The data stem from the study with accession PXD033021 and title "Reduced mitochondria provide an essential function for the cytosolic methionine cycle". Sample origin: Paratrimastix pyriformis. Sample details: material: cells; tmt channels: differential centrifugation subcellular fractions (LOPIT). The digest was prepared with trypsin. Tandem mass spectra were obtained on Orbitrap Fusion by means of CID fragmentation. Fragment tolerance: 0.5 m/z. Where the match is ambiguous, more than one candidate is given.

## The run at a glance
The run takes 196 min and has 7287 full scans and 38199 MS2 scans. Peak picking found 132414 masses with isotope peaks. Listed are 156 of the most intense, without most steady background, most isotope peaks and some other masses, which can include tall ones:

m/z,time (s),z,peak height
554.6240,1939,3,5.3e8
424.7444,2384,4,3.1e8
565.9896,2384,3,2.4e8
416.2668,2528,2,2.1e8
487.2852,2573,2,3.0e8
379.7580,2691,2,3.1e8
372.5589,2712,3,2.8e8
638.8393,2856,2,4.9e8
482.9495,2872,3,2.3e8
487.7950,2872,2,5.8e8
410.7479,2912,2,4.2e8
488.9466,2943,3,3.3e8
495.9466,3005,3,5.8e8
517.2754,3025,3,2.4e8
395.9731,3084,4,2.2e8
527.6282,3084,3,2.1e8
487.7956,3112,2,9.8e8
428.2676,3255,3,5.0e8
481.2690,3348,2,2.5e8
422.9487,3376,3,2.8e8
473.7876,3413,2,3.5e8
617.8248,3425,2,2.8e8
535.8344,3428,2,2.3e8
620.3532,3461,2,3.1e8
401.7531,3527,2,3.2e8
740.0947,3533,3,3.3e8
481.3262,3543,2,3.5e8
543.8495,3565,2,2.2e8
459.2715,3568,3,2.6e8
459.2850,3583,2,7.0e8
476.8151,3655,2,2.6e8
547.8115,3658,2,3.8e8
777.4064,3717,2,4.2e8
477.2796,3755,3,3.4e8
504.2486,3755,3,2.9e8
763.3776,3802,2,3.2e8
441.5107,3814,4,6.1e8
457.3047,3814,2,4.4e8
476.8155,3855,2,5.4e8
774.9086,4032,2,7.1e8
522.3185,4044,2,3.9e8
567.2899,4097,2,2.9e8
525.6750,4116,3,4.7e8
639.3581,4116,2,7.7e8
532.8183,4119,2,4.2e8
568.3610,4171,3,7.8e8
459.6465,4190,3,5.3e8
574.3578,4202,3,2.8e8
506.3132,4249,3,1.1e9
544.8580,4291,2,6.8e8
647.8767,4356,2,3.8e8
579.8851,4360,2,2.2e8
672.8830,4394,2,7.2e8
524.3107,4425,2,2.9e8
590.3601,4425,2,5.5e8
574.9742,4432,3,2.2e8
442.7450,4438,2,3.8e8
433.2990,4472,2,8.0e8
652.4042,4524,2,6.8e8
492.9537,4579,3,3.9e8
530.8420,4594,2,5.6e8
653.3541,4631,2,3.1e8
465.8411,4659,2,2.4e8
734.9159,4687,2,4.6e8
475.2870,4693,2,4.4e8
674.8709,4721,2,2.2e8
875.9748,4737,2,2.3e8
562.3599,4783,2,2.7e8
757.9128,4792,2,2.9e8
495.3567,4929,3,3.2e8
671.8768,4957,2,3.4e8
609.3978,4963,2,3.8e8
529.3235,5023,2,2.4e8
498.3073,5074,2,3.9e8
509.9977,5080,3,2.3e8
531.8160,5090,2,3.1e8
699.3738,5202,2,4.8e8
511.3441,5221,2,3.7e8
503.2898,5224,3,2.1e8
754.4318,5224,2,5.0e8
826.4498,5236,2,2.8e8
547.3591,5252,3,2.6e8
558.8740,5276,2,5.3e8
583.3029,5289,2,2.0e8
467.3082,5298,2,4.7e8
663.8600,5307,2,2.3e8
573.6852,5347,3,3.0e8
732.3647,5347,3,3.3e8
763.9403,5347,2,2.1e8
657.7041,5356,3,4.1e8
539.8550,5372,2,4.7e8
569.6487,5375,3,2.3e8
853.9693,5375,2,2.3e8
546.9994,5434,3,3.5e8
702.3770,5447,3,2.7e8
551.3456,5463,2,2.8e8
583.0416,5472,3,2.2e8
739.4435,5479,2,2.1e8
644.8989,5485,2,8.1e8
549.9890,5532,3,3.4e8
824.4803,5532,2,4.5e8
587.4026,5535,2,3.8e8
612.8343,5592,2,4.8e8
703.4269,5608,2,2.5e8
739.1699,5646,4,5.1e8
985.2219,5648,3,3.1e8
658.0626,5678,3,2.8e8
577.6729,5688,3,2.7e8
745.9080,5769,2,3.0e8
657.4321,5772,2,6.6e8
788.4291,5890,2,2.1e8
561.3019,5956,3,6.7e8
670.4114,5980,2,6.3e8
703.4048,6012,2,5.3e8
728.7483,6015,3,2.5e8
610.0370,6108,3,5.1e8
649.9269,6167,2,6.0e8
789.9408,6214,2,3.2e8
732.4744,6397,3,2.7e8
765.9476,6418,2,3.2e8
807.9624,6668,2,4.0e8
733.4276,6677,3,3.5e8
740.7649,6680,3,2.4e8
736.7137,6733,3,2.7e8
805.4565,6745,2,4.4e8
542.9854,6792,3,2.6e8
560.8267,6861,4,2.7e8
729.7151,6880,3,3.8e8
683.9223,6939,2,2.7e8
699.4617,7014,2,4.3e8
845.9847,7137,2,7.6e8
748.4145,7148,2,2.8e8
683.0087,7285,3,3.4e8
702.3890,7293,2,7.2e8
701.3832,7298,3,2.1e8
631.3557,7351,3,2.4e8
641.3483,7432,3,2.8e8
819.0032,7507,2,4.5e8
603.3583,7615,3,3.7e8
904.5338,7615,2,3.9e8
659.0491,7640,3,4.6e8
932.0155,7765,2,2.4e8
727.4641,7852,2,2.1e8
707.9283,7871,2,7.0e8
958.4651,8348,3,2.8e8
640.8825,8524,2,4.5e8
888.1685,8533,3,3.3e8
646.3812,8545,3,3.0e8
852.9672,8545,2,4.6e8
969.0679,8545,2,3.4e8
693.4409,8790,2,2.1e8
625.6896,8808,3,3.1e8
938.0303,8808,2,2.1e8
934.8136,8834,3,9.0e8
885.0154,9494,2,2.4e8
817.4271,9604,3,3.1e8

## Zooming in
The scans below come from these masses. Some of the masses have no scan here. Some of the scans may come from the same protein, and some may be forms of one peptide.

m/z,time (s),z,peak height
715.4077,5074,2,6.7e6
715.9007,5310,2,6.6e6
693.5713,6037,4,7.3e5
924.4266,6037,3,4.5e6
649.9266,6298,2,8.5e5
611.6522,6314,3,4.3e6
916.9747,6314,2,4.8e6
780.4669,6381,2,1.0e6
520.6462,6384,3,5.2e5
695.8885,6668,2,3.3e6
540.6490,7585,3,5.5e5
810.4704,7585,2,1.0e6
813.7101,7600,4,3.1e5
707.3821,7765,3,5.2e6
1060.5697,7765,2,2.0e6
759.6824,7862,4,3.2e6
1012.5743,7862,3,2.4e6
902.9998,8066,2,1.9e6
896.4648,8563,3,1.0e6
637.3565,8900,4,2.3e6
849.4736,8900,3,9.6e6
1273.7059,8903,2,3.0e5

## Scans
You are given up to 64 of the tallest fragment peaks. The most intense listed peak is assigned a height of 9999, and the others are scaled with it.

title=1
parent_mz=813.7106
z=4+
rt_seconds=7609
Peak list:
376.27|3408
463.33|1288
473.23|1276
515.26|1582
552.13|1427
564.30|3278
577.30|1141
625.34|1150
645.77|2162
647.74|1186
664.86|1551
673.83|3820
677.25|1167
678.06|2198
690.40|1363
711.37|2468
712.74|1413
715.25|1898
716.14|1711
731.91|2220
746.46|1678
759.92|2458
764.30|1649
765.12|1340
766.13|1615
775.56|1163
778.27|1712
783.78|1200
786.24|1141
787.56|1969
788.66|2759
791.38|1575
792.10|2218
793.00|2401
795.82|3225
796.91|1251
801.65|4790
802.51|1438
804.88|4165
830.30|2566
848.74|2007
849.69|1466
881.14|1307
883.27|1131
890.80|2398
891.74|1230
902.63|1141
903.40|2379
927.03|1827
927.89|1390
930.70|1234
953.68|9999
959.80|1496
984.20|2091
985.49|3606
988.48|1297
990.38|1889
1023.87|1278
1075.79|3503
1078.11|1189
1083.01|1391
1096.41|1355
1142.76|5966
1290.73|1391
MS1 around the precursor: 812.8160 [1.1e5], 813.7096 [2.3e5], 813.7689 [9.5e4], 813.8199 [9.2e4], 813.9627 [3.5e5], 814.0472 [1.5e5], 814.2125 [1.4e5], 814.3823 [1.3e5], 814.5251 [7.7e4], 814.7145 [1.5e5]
Annotated peaks: 376.27 is y1 +K[TMT6plex]; 463.33 is y2 +S; 564.30 is y3 +T; 677.25 is y4 +L; 764.30 is y5 +S; 673.83 is y11²⁺; 881.14 is y13²⁺ +GK[TMT6plex]; 953.68 is b15²⁺; 766.13 is b14-H2O²⁺; 746.46 is b13²⁺ or y5-H2O; 1075.79 is y16²⁺ or b17²⁺
Likeliest peptide: [TMT6plex]-ISTGGGASLEFLEGK[TMT6plex]PM[Oxidation]PGIASLTSK[TMT6plex]
Probability: 0.90
Protein: Phosphoglycerate kinase (PGK, A0SNX2)

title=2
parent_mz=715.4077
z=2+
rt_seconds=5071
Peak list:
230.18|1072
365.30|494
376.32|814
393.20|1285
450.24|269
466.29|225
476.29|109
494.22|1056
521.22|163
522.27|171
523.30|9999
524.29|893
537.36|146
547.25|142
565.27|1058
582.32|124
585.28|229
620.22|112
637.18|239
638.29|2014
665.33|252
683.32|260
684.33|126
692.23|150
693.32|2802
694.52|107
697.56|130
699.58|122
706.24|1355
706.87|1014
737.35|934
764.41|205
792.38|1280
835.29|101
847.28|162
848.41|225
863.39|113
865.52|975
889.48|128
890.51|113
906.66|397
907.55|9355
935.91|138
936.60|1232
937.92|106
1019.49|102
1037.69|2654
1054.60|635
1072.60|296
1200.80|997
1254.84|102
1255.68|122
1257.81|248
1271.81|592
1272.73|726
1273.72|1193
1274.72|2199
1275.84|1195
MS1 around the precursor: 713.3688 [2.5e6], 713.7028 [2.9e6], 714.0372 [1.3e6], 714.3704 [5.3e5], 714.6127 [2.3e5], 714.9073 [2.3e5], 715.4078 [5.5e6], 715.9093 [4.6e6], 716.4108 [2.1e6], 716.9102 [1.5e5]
Annotated peaks: 376.32 is y1 +K[TMT6plex]; 523.30 is y2 +F; 638.29 is y3 +D; 737.35 is y4 +V; 865.52 is y5 +Q; 936.60 is y6 +A; 1037.69 is y7 +T; 393.20 is b1 +[TMT6plex]-Y; 494.22 is b2 +T; 565.27 is b3 +A; 693.32 is b4 +Q; 792.38 is b5 +V; 907.55 is b6 +D; 1054.60 is b7 +F; 848.41 is y5-NH3; 365.30 is a1; 466.29 is a2; 665.33 is a4; 764.41 is a5; 706.24 is parent-H2O²⁺; 524.29 is y2+i
Likeliest peptide: [TMT6plex]-YTAQVDFK[TMT6plex]
Probability: 0.99
Protein: Phosphoglycerate kinase (PGK, A0SNX2)

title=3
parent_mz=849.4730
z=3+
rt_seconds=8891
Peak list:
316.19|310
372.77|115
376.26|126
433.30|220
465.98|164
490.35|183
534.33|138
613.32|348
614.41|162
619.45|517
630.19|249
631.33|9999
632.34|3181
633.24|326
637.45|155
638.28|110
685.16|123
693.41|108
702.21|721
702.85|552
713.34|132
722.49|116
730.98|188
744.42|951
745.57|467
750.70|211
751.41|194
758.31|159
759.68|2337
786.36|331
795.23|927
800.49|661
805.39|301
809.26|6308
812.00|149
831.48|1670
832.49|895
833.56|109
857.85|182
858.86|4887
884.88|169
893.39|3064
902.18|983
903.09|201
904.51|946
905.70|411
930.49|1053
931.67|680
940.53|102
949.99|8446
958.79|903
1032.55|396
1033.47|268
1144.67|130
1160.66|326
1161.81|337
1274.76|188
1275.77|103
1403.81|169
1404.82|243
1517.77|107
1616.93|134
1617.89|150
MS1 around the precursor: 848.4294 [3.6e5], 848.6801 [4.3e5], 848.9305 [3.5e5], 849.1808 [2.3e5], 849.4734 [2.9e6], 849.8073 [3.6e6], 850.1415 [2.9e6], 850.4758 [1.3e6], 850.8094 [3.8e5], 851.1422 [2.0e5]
Annotated peaks: 433.30 is y2 +GK[TMT6plex]; 631.33 is y4 +PT; 316.19 is y4²⁺; 744.42 is y5 +L; 831.48 is y6 +S; 930.49 is y7 +V; 619.45 is b3 +[TMT6plex]-FLE; 805.39 is b4 +W; 904.51 is b5 +V; 1032.55 is b6 +Q; 1160.66 is b7 +Q; 702.21 is b9²⁺ +NE; 1517.77 is b11 +GG; 759.68 is b11²⁺; 809.26 is b12²⁺ +V; 858.86 is b13²⁺ +V; 902.18 is b14²⁺ +S; 958.79 is b15²⁺ +L; 613.32 is y4-H2O; 893.39 is b14-H2O²⁺; 949.99 is b15-H2O²⁺; 614.41 is y4-H2O+i; 632.34 is y4+i; 745.57 is y5+i; 832.49 is y6+i; 905.70 is b5+i; 931.67 is y7+i; 1033.47 is b6+i
Likeliest peptide: [TMT6plex]-FLEWVQQNEGGVVSLPTGK[TMT6plex]
Probability: 0.99
Protein: Glucosamine-6-phosphate deaminase (PAPYR_5649, A0ABQ8UHG3)

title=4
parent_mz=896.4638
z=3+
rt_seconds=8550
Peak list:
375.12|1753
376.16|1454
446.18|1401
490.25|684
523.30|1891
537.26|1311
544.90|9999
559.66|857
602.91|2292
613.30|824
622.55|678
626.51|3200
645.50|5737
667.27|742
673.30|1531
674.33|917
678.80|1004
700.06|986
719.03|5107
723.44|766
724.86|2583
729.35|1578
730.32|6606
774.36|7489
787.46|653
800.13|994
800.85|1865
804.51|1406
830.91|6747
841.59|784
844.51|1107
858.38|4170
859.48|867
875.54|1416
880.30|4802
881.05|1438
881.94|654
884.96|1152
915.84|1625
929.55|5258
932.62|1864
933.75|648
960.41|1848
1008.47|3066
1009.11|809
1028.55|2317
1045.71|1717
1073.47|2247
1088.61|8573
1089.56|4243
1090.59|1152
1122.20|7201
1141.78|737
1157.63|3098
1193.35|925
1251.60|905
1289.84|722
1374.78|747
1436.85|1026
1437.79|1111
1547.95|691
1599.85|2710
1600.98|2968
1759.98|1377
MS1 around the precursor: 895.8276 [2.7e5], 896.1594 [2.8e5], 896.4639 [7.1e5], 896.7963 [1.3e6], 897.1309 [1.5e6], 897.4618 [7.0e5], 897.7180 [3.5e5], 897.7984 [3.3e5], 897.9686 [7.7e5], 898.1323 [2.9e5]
Annotated peaks: 729.35 is y4; 844.51 is y5 +D; 1088.61 is y7 +PM[Oxidation]; 544.90 is y7²⁺; 1251.60 is y8 +Y; 626.51 is y8²⁺; 700.06 is y9²⁺ +F; 804.51 is b5; 932.62 is b6 +Q; 1045.71 is b7 +I; 523.30 is b7²⁺; 1289.84 is b9 +DE; 645.50 is b9²⁺; 1436.85 is b10 +F; 719.03 is b10²⁺; 1599.85 is b11 +Y; 800.85 is b11²⁺; 673.30 is b4-H2O; 787.46 is b5-NH3; 1028.55 is b15²⁺ or b7-NH3; 933.75 is b6+i; 1089.56 is y7+i; 1437.79 is b10+i; 1600.98 is b11+i
Likeliest peptide: [TMT6plex]-SLNFIQIDEFYPM[Oxidation]DPQQK[TMT6plex]
Probability: 0.99
Protein: Glucosamine-6-phosphate deaminase (PAPYR_5649, A0ABQ8UHG3)

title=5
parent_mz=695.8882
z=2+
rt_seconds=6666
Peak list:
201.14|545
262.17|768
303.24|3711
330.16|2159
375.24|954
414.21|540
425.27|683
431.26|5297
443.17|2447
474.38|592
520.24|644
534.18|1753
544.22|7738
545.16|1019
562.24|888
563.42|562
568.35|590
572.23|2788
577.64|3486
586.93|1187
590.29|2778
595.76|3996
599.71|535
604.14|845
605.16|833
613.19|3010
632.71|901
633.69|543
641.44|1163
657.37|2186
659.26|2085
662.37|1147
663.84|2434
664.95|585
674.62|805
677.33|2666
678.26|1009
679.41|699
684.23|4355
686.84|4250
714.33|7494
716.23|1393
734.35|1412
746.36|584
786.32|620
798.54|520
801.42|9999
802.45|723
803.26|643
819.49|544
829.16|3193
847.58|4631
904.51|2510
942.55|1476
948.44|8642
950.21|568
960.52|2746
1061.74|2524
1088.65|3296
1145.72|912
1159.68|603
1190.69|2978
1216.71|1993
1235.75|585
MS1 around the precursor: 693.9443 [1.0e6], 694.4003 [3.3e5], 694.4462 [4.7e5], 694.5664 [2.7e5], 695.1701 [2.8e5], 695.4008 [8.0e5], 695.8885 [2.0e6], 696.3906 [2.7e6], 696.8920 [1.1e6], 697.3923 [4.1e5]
Annotated peaks: 303.24 is y3 +GAR; 431.26 is y4 +Q; 544.22 is y5 +I; 657.37 is y6 +I; 714.33 is y7 +G; 801.42 is y8 +S; 948.44 is y9 +F; 1061.74 is y10 +L; 1190.69 is y11 +E; 595.76 is y11²⁺; 201.14 is b2 +TV; 330.16 is b3 +E; 443.17 is b4 +L; 590.29 is b5 +F; 677.33 is b6 +S; 734.35 is b7 +G; 847.58 is b8 +I; 960.52 is b9 +I; 1088.65 is b10 +Q; 1145.72 is b11 +G; 1216.71 is b12 +A; 414.21 is y4-NH3; 586.93 is y11-H2O²⁺; 425.27 is b4-H2O; 572.23 is b5-H2O; 659.26 is b6-H2O; 716.23 is b7-H2O; 942.55 is b9-H2O; 562.24 is a5; 819.49 is a8; 686.84 is parent-H2O²⁺; 545.16 is y5+i; 678.26 is b6+i; 802.45 is y8+i
Likeliest peptide: TVELFSGIIQGAR
Probability: 0.99
Protein: Phosphoglycerate kinase (PGK, A0SNX2)

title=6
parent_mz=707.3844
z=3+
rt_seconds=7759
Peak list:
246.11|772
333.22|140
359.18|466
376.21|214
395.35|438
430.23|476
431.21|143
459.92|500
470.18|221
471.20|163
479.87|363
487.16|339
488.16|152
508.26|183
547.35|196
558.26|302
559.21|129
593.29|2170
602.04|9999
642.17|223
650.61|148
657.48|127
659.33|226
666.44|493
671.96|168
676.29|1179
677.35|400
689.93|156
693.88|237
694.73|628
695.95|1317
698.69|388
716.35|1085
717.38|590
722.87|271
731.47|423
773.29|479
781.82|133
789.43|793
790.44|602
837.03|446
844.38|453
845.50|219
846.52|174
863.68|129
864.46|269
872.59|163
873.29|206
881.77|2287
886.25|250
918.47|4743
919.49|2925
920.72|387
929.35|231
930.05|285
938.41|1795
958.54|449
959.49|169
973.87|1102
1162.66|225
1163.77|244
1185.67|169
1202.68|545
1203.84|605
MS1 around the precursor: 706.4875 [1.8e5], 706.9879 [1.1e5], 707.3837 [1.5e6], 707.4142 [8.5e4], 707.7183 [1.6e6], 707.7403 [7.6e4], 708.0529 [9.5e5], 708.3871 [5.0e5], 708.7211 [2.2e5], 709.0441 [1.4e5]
Annotated peaks: 246.11 is y2 +AR; 359.18 is y3 +I; 430.23 is y4 +A; 558.26 is y5 +Q; 659.33 is y6 +T; 716.35 is y7 +G; 844.38 is y8 +Q; 958.54 is y9 +N; 479.87 is y9²⁺; 1202.68 is y11 +PF; 602.04 is y11²⁺; 666.44 is y12²⁺ +E; 547.35 is b3 +[TMT6plex]-GIF; 676.29 is b4 +E; 789.43 is b5 +I; 918.47 is b6 +E; 1162.66 is b8 +PF; 731.47 is b11²⁺ +NQG; 881.77 is b14²⁺ +TQA; 938.41 is b15²⁺ +I; 973.87 is b16²⁺ +A; 693.88 is b10-H2O²⁺; 837.03 is b13-H2O²⁺; 593.29 is y11-NH3²⁺ or y11-H2O²⁺; 431.21 is y4+i; 559.21 is y5+i; 677.35 is b4+i; 717.38 is y7+i; 845.50 is y8+i; 919.49 is b6+i; 959.49 is y9+i
Likeliest peptide: [TMT6plex]-GIFEIEPFNQGTQAIAR
Probability: 0.99
Protein: Phosphoglycerate kinase (PGK, A0SNX2)

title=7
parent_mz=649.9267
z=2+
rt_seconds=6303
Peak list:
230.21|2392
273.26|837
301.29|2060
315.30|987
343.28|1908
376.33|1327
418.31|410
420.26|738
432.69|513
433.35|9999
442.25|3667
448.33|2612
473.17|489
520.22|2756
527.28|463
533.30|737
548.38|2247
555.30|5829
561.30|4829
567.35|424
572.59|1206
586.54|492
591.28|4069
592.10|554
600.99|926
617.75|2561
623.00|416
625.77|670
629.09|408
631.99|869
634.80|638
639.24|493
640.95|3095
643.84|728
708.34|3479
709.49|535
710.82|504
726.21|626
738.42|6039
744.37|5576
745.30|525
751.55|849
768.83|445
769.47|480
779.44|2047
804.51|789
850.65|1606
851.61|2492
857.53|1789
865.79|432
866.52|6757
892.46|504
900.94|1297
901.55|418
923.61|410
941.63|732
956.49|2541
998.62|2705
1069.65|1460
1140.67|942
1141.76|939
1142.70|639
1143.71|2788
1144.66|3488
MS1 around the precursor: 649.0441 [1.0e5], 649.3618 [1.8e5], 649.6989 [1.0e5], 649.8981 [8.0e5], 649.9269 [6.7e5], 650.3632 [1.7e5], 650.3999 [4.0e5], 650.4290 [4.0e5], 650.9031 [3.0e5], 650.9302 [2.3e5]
Annotated peaks: 376.33 is y1 +K[TMT6plex]; 433.35 is y2 +G; 548.38 is y3 +D; 744.37 is y5 +PV; 857.53 is y6 +L; 956.49 is y7 +V; 343.28 is b1 +[TMT6plex]-I; 442.25 is b2 +V; 555.30 is b3 +L; 751.55 is b5 +PV; 866.52 is b6 +D; 923.61 is b7 +G; 315.30 is a1; 527.28 is a3; 640.95 is parent-H2O²⁺; 745.30 is y5+i
Likeliest peptide: [TMT6plex]-IVLPVDGK[TMT6plex]
Probability: 0.99
Protein: Phosphoglycerate kinase (PGK, A0SNX2)

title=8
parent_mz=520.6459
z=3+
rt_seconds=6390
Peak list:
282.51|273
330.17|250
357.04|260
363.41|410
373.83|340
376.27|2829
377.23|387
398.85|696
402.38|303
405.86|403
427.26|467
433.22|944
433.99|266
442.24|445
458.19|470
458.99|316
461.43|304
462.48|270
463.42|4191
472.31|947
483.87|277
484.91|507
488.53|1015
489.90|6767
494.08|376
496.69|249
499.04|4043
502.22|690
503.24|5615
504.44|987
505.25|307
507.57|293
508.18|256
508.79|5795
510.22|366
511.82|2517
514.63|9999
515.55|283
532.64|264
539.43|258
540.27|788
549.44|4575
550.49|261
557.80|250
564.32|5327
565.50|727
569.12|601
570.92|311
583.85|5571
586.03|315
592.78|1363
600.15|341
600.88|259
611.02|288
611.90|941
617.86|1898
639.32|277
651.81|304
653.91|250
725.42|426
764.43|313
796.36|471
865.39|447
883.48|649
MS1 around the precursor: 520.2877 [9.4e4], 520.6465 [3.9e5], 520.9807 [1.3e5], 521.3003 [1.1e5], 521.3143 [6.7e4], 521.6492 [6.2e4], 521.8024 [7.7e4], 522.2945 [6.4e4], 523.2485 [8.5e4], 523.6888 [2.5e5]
Relative to scan 1, this peptide measures about 1691.90 Da lighter. The peaks in common include scan 1's y1, y2, y3 and y5.
Annotated peaks: 376.27 is y1 +K[TMT6plex]; 463.42 is y2 +S; 564.32 is y3 +T; 764.43 is y5 +SL; 503.24 is y8²⁺ +GIA; 617.86 is y10²⁺ +MP; 458.19 is b2 +[TMT6plex]-PM; 725.42 is b5 +PGI; 796.36 is b6 +A; 883.48 is b7 +S; 499.04 is b8²⁺ +L; 549.44 is b9²⁺ +T; 592.78 is b10²⁺ +S; 433.22 is b7-H2O²⁺; 489.90 is b8-H2O²⁺; 583.85 is b10-H2O²⁺; 514.63 is parent-H2O³⁺; 377.23 is y1+i; 565.50 is y3+i
Likeliest peptide: [TMT6plex]-PMPGIASLTSK[TMT6plex]
Probability: 0.99
Protein: Phosphoglycerate kinase (PGK, A0SNX2)

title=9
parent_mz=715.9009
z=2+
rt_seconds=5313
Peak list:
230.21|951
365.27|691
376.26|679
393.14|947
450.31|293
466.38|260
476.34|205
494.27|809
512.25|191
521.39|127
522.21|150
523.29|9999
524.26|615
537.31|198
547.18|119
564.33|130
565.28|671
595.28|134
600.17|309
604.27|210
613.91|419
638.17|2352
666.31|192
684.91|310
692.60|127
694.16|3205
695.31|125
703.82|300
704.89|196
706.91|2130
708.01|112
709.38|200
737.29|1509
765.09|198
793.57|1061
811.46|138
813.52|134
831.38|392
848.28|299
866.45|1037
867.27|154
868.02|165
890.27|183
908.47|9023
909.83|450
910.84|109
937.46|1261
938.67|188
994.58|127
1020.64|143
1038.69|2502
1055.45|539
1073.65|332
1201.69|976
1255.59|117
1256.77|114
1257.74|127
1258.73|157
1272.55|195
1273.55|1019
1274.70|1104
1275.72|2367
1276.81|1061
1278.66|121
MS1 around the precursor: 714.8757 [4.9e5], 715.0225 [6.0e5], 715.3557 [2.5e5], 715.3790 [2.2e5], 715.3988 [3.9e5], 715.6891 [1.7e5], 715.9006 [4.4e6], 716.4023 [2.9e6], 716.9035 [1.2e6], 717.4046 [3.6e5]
Relative to scan 2, this peptide measures about 0.99 Da heavier. The peaks in common include scan 2's b1, b2, b3, y1, y2, y3 and y4.
Annotated peaks: 376.26 is y1 +K[TMT6plex]; 523.29 is y2 +F; 638.17 is y3 +D; 737.29 is y4 +V; 866.45 is y5 +Q[Deamidated]; 937.46 is y6 +A; 1038.69 is y7 +T; 393.14 is b1 +[TMT6plex]-Y; 494.27 is b2 +T; 565.28 is b3 +A; 694.16 is b4 +Q[Deamidated]; 793.57 is b5 +V; 908.47 is b6 +D; 1055.45 is b7 +F; 848.28 is y5-H2O; 476.34 is b2-H2O; 365.27 is a1; 466.38 is a2; 706.91 is parent-H2O²⁺; 524.26 is y2+i; 695.31 is b4+i; 867.27 is y5+i
Likeliest peptide: [TMT6plex]-YTAQ[Deamidated]VDFK[TMT6plex]
Probability: 0.99
Protein: Phosphoglycerate kinase (PGK, A0SNX2)

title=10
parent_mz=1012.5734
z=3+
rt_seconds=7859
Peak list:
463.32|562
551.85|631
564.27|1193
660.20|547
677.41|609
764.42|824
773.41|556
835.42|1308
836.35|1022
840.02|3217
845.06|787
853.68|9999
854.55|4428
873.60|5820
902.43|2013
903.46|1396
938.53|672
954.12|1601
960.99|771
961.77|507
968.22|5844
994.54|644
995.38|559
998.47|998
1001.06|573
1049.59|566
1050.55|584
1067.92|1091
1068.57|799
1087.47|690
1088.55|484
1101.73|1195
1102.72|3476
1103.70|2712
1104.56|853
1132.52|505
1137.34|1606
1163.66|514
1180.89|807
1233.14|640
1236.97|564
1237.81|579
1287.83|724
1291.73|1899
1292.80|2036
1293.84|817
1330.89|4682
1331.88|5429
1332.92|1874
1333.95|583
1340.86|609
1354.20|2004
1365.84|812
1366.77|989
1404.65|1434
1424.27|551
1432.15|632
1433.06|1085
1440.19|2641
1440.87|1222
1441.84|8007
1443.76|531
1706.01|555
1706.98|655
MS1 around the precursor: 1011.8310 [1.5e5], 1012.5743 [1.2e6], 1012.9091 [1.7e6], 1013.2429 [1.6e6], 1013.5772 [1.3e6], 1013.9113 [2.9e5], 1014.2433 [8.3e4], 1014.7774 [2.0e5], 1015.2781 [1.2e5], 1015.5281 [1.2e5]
Relative to scan 8, this peptide measures about 1475.78 Da heavier. The peaks in common include scan 8's y2, y3 and y5. Shifted by that mass, divided by the ion's charge: that scan's b8²⁺ to 1236.97 (b21²⁺ here).
Annotated peaks: 463.32 is y2 +SK[TMT6plex]; 564.27 is y3 +T; 677.41 is y4 +L; 764.42 is y5 +S; 835.42 is y6 +A; 1102.72 is y9 +PGI; 551.85 is y9²⁺; 1067.92 is y16²⁺; 1132.52 is y17²⁺ +E; 773.41 is b7; 902.43 is b8 +E; 1049.59 is b9 +F; 1291.73 is b11 +LE; 1706.01 is b13 +GK[TMT6plex]; 853.68 is b13²⁺; 1236.97 is b21²⁺; 1330.89 is y11 or b23²⁺; 903.46 is b8+i; 1103.70 is y9+i; 1706.98 is b13+i
Likeliest peptide: [TMT6plex]-TGGGASLEFLEGK[TMT6plex]PMPGIASLTSK[TMT6plex]
Probability: 0.99
Protein: Phosphoglycerate kinase (PGK, A0SNX2)

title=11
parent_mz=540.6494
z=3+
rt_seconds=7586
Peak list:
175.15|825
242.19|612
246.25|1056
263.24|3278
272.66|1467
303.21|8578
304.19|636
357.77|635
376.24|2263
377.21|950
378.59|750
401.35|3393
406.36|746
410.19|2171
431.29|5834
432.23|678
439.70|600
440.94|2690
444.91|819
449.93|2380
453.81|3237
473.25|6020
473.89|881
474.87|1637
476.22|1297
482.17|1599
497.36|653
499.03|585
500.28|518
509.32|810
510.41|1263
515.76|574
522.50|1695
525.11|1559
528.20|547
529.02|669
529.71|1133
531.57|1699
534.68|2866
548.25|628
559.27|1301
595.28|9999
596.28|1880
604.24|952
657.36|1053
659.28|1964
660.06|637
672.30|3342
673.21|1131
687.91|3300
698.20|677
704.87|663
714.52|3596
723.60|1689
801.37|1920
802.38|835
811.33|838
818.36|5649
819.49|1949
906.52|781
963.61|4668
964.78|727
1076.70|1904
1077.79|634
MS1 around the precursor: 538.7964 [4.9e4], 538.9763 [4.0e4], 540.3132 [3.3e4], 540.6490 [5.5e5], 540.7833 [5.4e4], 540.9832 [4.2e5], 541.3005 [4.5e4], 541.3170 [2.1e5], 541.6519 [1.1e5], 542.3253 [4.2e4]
Against scan 5, the neutral mass is about 229.16 Da heavier. Shared peaks include that scan's y3, y4, y6 and y7. Moved by the same mass: that scan's b3 to 559.27, b6 to 906.52, b7 to 963.61, b8 to 1076.70.
Annotated peaks: 175.15 is y1 +R; 246.25 is y2 +A; 303.21 is y3 +G; 431.29 is y4 +Q; 272.66 is y5²⁺ +I; 657.36 is y6 +I; 714.52 is y7 +G; 357.77 is y7²⁺; 401.35 is y8²⁺ +S; 474.87 is y9²⁺ +F; 531.57 is y10²⁺ +L; 559.27 is b3 +[TMT6plex]-TVE; 906.52 is b6 +LFS; 453.81 is b6²⁺; 963.61 is b7 +G; 482.17 is b7²⁺; 1076.70 is b8 +I; 595.28 is b9²⁺ +I; 659.28 is b10²⁺ +Q; 687.91 is b11²⁺ +G; 723.60 is b12²⁺ +A; 522.50 is y10-H2O²⁺; 444.91 is b6-H2O²⁺; 473.25 is b7-H2O²⁺; 801.37 is y8 or b5-H2O; 534.68 is parent-H2O³⁺; 432.23 is y4+i; 964.78 is b7+i; 1077.79 is b8+i
Likeliest peptide: [TMT6plex]-TVELFSGIIQGAR
Probability: 0.99
Protein: Phosphoglycerate kinase (PGK, A0SNX2)

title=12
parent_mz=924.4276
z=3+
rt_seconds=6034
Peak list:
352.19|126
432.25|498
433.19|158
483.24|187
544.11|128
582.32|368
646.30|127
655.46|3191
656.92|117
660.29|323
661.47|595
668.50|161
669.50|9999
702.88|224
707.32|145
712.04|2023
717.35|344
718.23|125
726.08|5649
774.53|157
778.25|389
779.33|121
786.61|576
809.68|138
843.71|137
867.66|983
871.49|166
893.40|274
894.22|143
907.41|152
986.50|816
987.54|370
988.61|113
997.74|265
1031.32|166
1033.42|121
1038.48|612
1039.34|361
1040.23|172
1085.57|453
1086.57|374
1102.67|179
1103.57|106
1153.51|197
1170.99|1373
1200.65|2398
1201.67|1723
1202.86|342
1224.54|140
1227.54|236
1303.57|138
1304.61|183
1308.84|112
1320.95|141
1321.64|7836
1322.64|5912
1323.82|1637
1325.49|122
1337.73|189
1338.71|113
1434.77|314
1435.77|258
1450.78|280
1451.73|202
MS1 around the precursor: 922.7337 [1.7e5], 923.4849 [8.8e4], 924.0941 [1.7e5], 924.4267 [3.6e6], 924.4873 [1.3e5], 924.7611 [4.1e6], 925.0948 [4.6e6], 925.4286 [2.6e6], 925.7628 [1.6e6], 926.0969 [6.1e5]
Annotated peaks: 432.25 is y4; 778.25 is y7 +AC[Carbamidomethyl]D; 1038.48 is y9 +ME; 1224.54 is y11 +AD; 1321.64 is y12 +P; 661.47 is y12²⁺; 1434.77 is y13 +I; 786.61 is y14²⁺ +H; 893.40 is y16²⁺ +VD; 582.32 is b4; 986.50 is b7 +EC[Carbamidomethyl]D; 1085.57 is b8 +V; 1200.65 is b9 +D; 669.50 is b10²⁺ +H; 1450.78 is b11 +I; 726.08 is b11²⁺; 867.66 is b14²⁺ +PAD; 997.74 is b16²⁺ +ME; 1170.99 is b19²⁺ +AC[Carbamidomethyl]D; 1227.54 is b20²⁺ +I; 433.19 is y4+i; 779.33 is y7+i; 987.54 is b7+i; 1039.34 is y9+i; 1201.67 is b9+i; 1322.64 is y12+i; 1435.77 is y13+i; 1451.73 is b11+i
Likeliest peptide: [TMT6plex]-GPVVEC[Carbamidomethyl]DVDHIPADMEAC[Carbamidomethyl]DIGSR
Probability: 0.99
Protein: Phosphoglycerate kinase (PGK, A0SNX2)

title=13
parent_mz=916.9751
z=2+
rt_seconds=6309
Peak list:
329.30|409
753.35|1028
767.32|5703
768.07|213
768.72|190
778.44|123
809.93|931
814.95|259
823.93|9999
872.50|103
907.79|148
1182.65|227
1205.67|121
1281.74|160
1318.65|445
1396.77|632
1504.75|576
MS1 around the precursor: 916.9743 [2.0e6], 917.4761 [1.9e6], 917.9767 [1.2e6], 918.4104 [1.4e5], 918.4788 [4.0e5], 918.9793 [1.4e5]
Annotated peaks: 1504.75 is y14; 753.35 is y14²⁺; 329.30 is b1 +[TMT6plex]-V; 1182.65 is b9; 1281.74 is b10 +V; 1396.77 is b11 +D; 767.32 is b12²⁺ +H; 823.93 is b13²⁺ +I; 814.95 is b13-H2O²⁺
Likeliest peptide: [TMT6plex]-VPGPVVEC[Carbamidomethyl]DVDHIPA
Probability: 0.99
Protein: Phosphoglycerate kinase (PGK, A0SNX2)

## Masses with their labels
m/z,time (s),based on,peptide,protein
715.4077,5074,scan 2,[TMT6plex]-YTAQVDFK[TMT6plex],PGK
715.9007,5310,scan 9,[TMT6plex]-YTAQ[Deamidated]VDFK[TMT6plex],PGK
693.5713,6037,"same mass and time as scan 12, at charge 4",[TMT6plex]-GPVVEC[Carbamidomethyl]DVDHIPADMEAC[Carbamidomethyl]DIGSR,PGK
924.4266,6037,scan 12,[TMT6plex]-GPVVEC[Carbamidomethyl]DVDHIPADMEAC[Carbamidomethyl]DIGSR,PGK
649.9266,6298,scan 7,[TMT6plex]-IVLPVDGK[TMT6plex],PGK
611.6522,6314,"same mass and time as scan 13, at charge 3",[TMT6plex]-VPGPVVEC[Carbamidomethyl]DVDHIPA,PGK
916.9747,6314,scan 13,[TMT6plex]-VPGPVVEC[Carbamidomethyl]DVDHIPA,PGK
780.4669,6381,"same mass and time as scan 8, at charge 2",[TMT6plex]-PMPGIASLTSK[TMT6plex],PGK
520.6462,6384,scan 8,[TMT6plex]-PMPGIASLTSK[TMT6plex],PGK
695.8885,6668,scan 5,TVELFSGIIQGAR,PGK
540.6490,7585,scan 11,[TMT6plex]-TVELFSGIIQGAR,PGK
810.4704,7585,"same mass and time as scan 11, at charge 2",[TMT6plex]-TVELFSGIIQGAR,PGK
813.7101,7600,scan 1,[TMT6plex]-ISTGGGASLEFLEGK[TMT6plex]PM[Oxidation]PGIASLTSK[TMT6plex],PGK
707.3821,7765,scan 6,[TMT6plex]-GIFEIEPFNQGTQAIAR,PGK
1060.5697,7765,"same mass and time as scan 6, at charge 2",[TMT6plex]-GIFEIEPFNQGTQAIAR,PGK
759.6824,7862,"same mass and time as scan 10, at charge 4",[TMT6plex]-TGGGASLEFLEGK[TMT6plex]PMPGIASLTSK[TMT6plex],PGK
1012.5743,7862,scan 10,[TMT6plex]-TGGGASLEFLEGK[TMT6plex]PMPGIASLTSK[TMT6plex],PGK
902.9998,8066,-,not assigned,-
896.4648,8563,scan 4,[TMT6plex]-SLNFIQIDEFYPM[Oxidation]DPQQK[TMT6plex],Glucosamine-6-phosphate deaminase (A0ABQ8UHG3)
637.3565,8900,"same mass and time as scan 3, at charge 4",[TMT6plex]-FLEWVQQNEGGVVSLPTGK[TMT6plex],Glucosamine-6-phosphate deaminase (A0ABQ8UHG3)
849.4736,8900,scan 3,[TMT6plex]-FLEWVQQNEGGVVSLPTGK[TMT6plex],Glucosamine-6-phosphate deaminase (A0ABQ8UHG3)
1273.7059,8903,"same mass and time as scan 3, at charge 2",[TMT6plex]-FLEWVQQNEGGVVSLPTGK[TMT6plex],Glucosamine-6-phosphate deaminase (A0ABQ8UHG3)

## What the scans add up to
- Scans 1, 2, 5, 6, 7, 8, 9, 10, 11, 12 and 13: 9 peptides of Phosphoglycerate kinase (PGK, A0SNX2). These scans cover residues 259-274, 278-315, 324-340 and 374-399 of its 401 residues.
- Scans 3 and 4: 2 peptides of Glucosamine-6-phosphate deaminase (PAPYR_5649, A0ABQ8UHG3). These scans cover residues 43-61 and 102-119 of its 822 residues.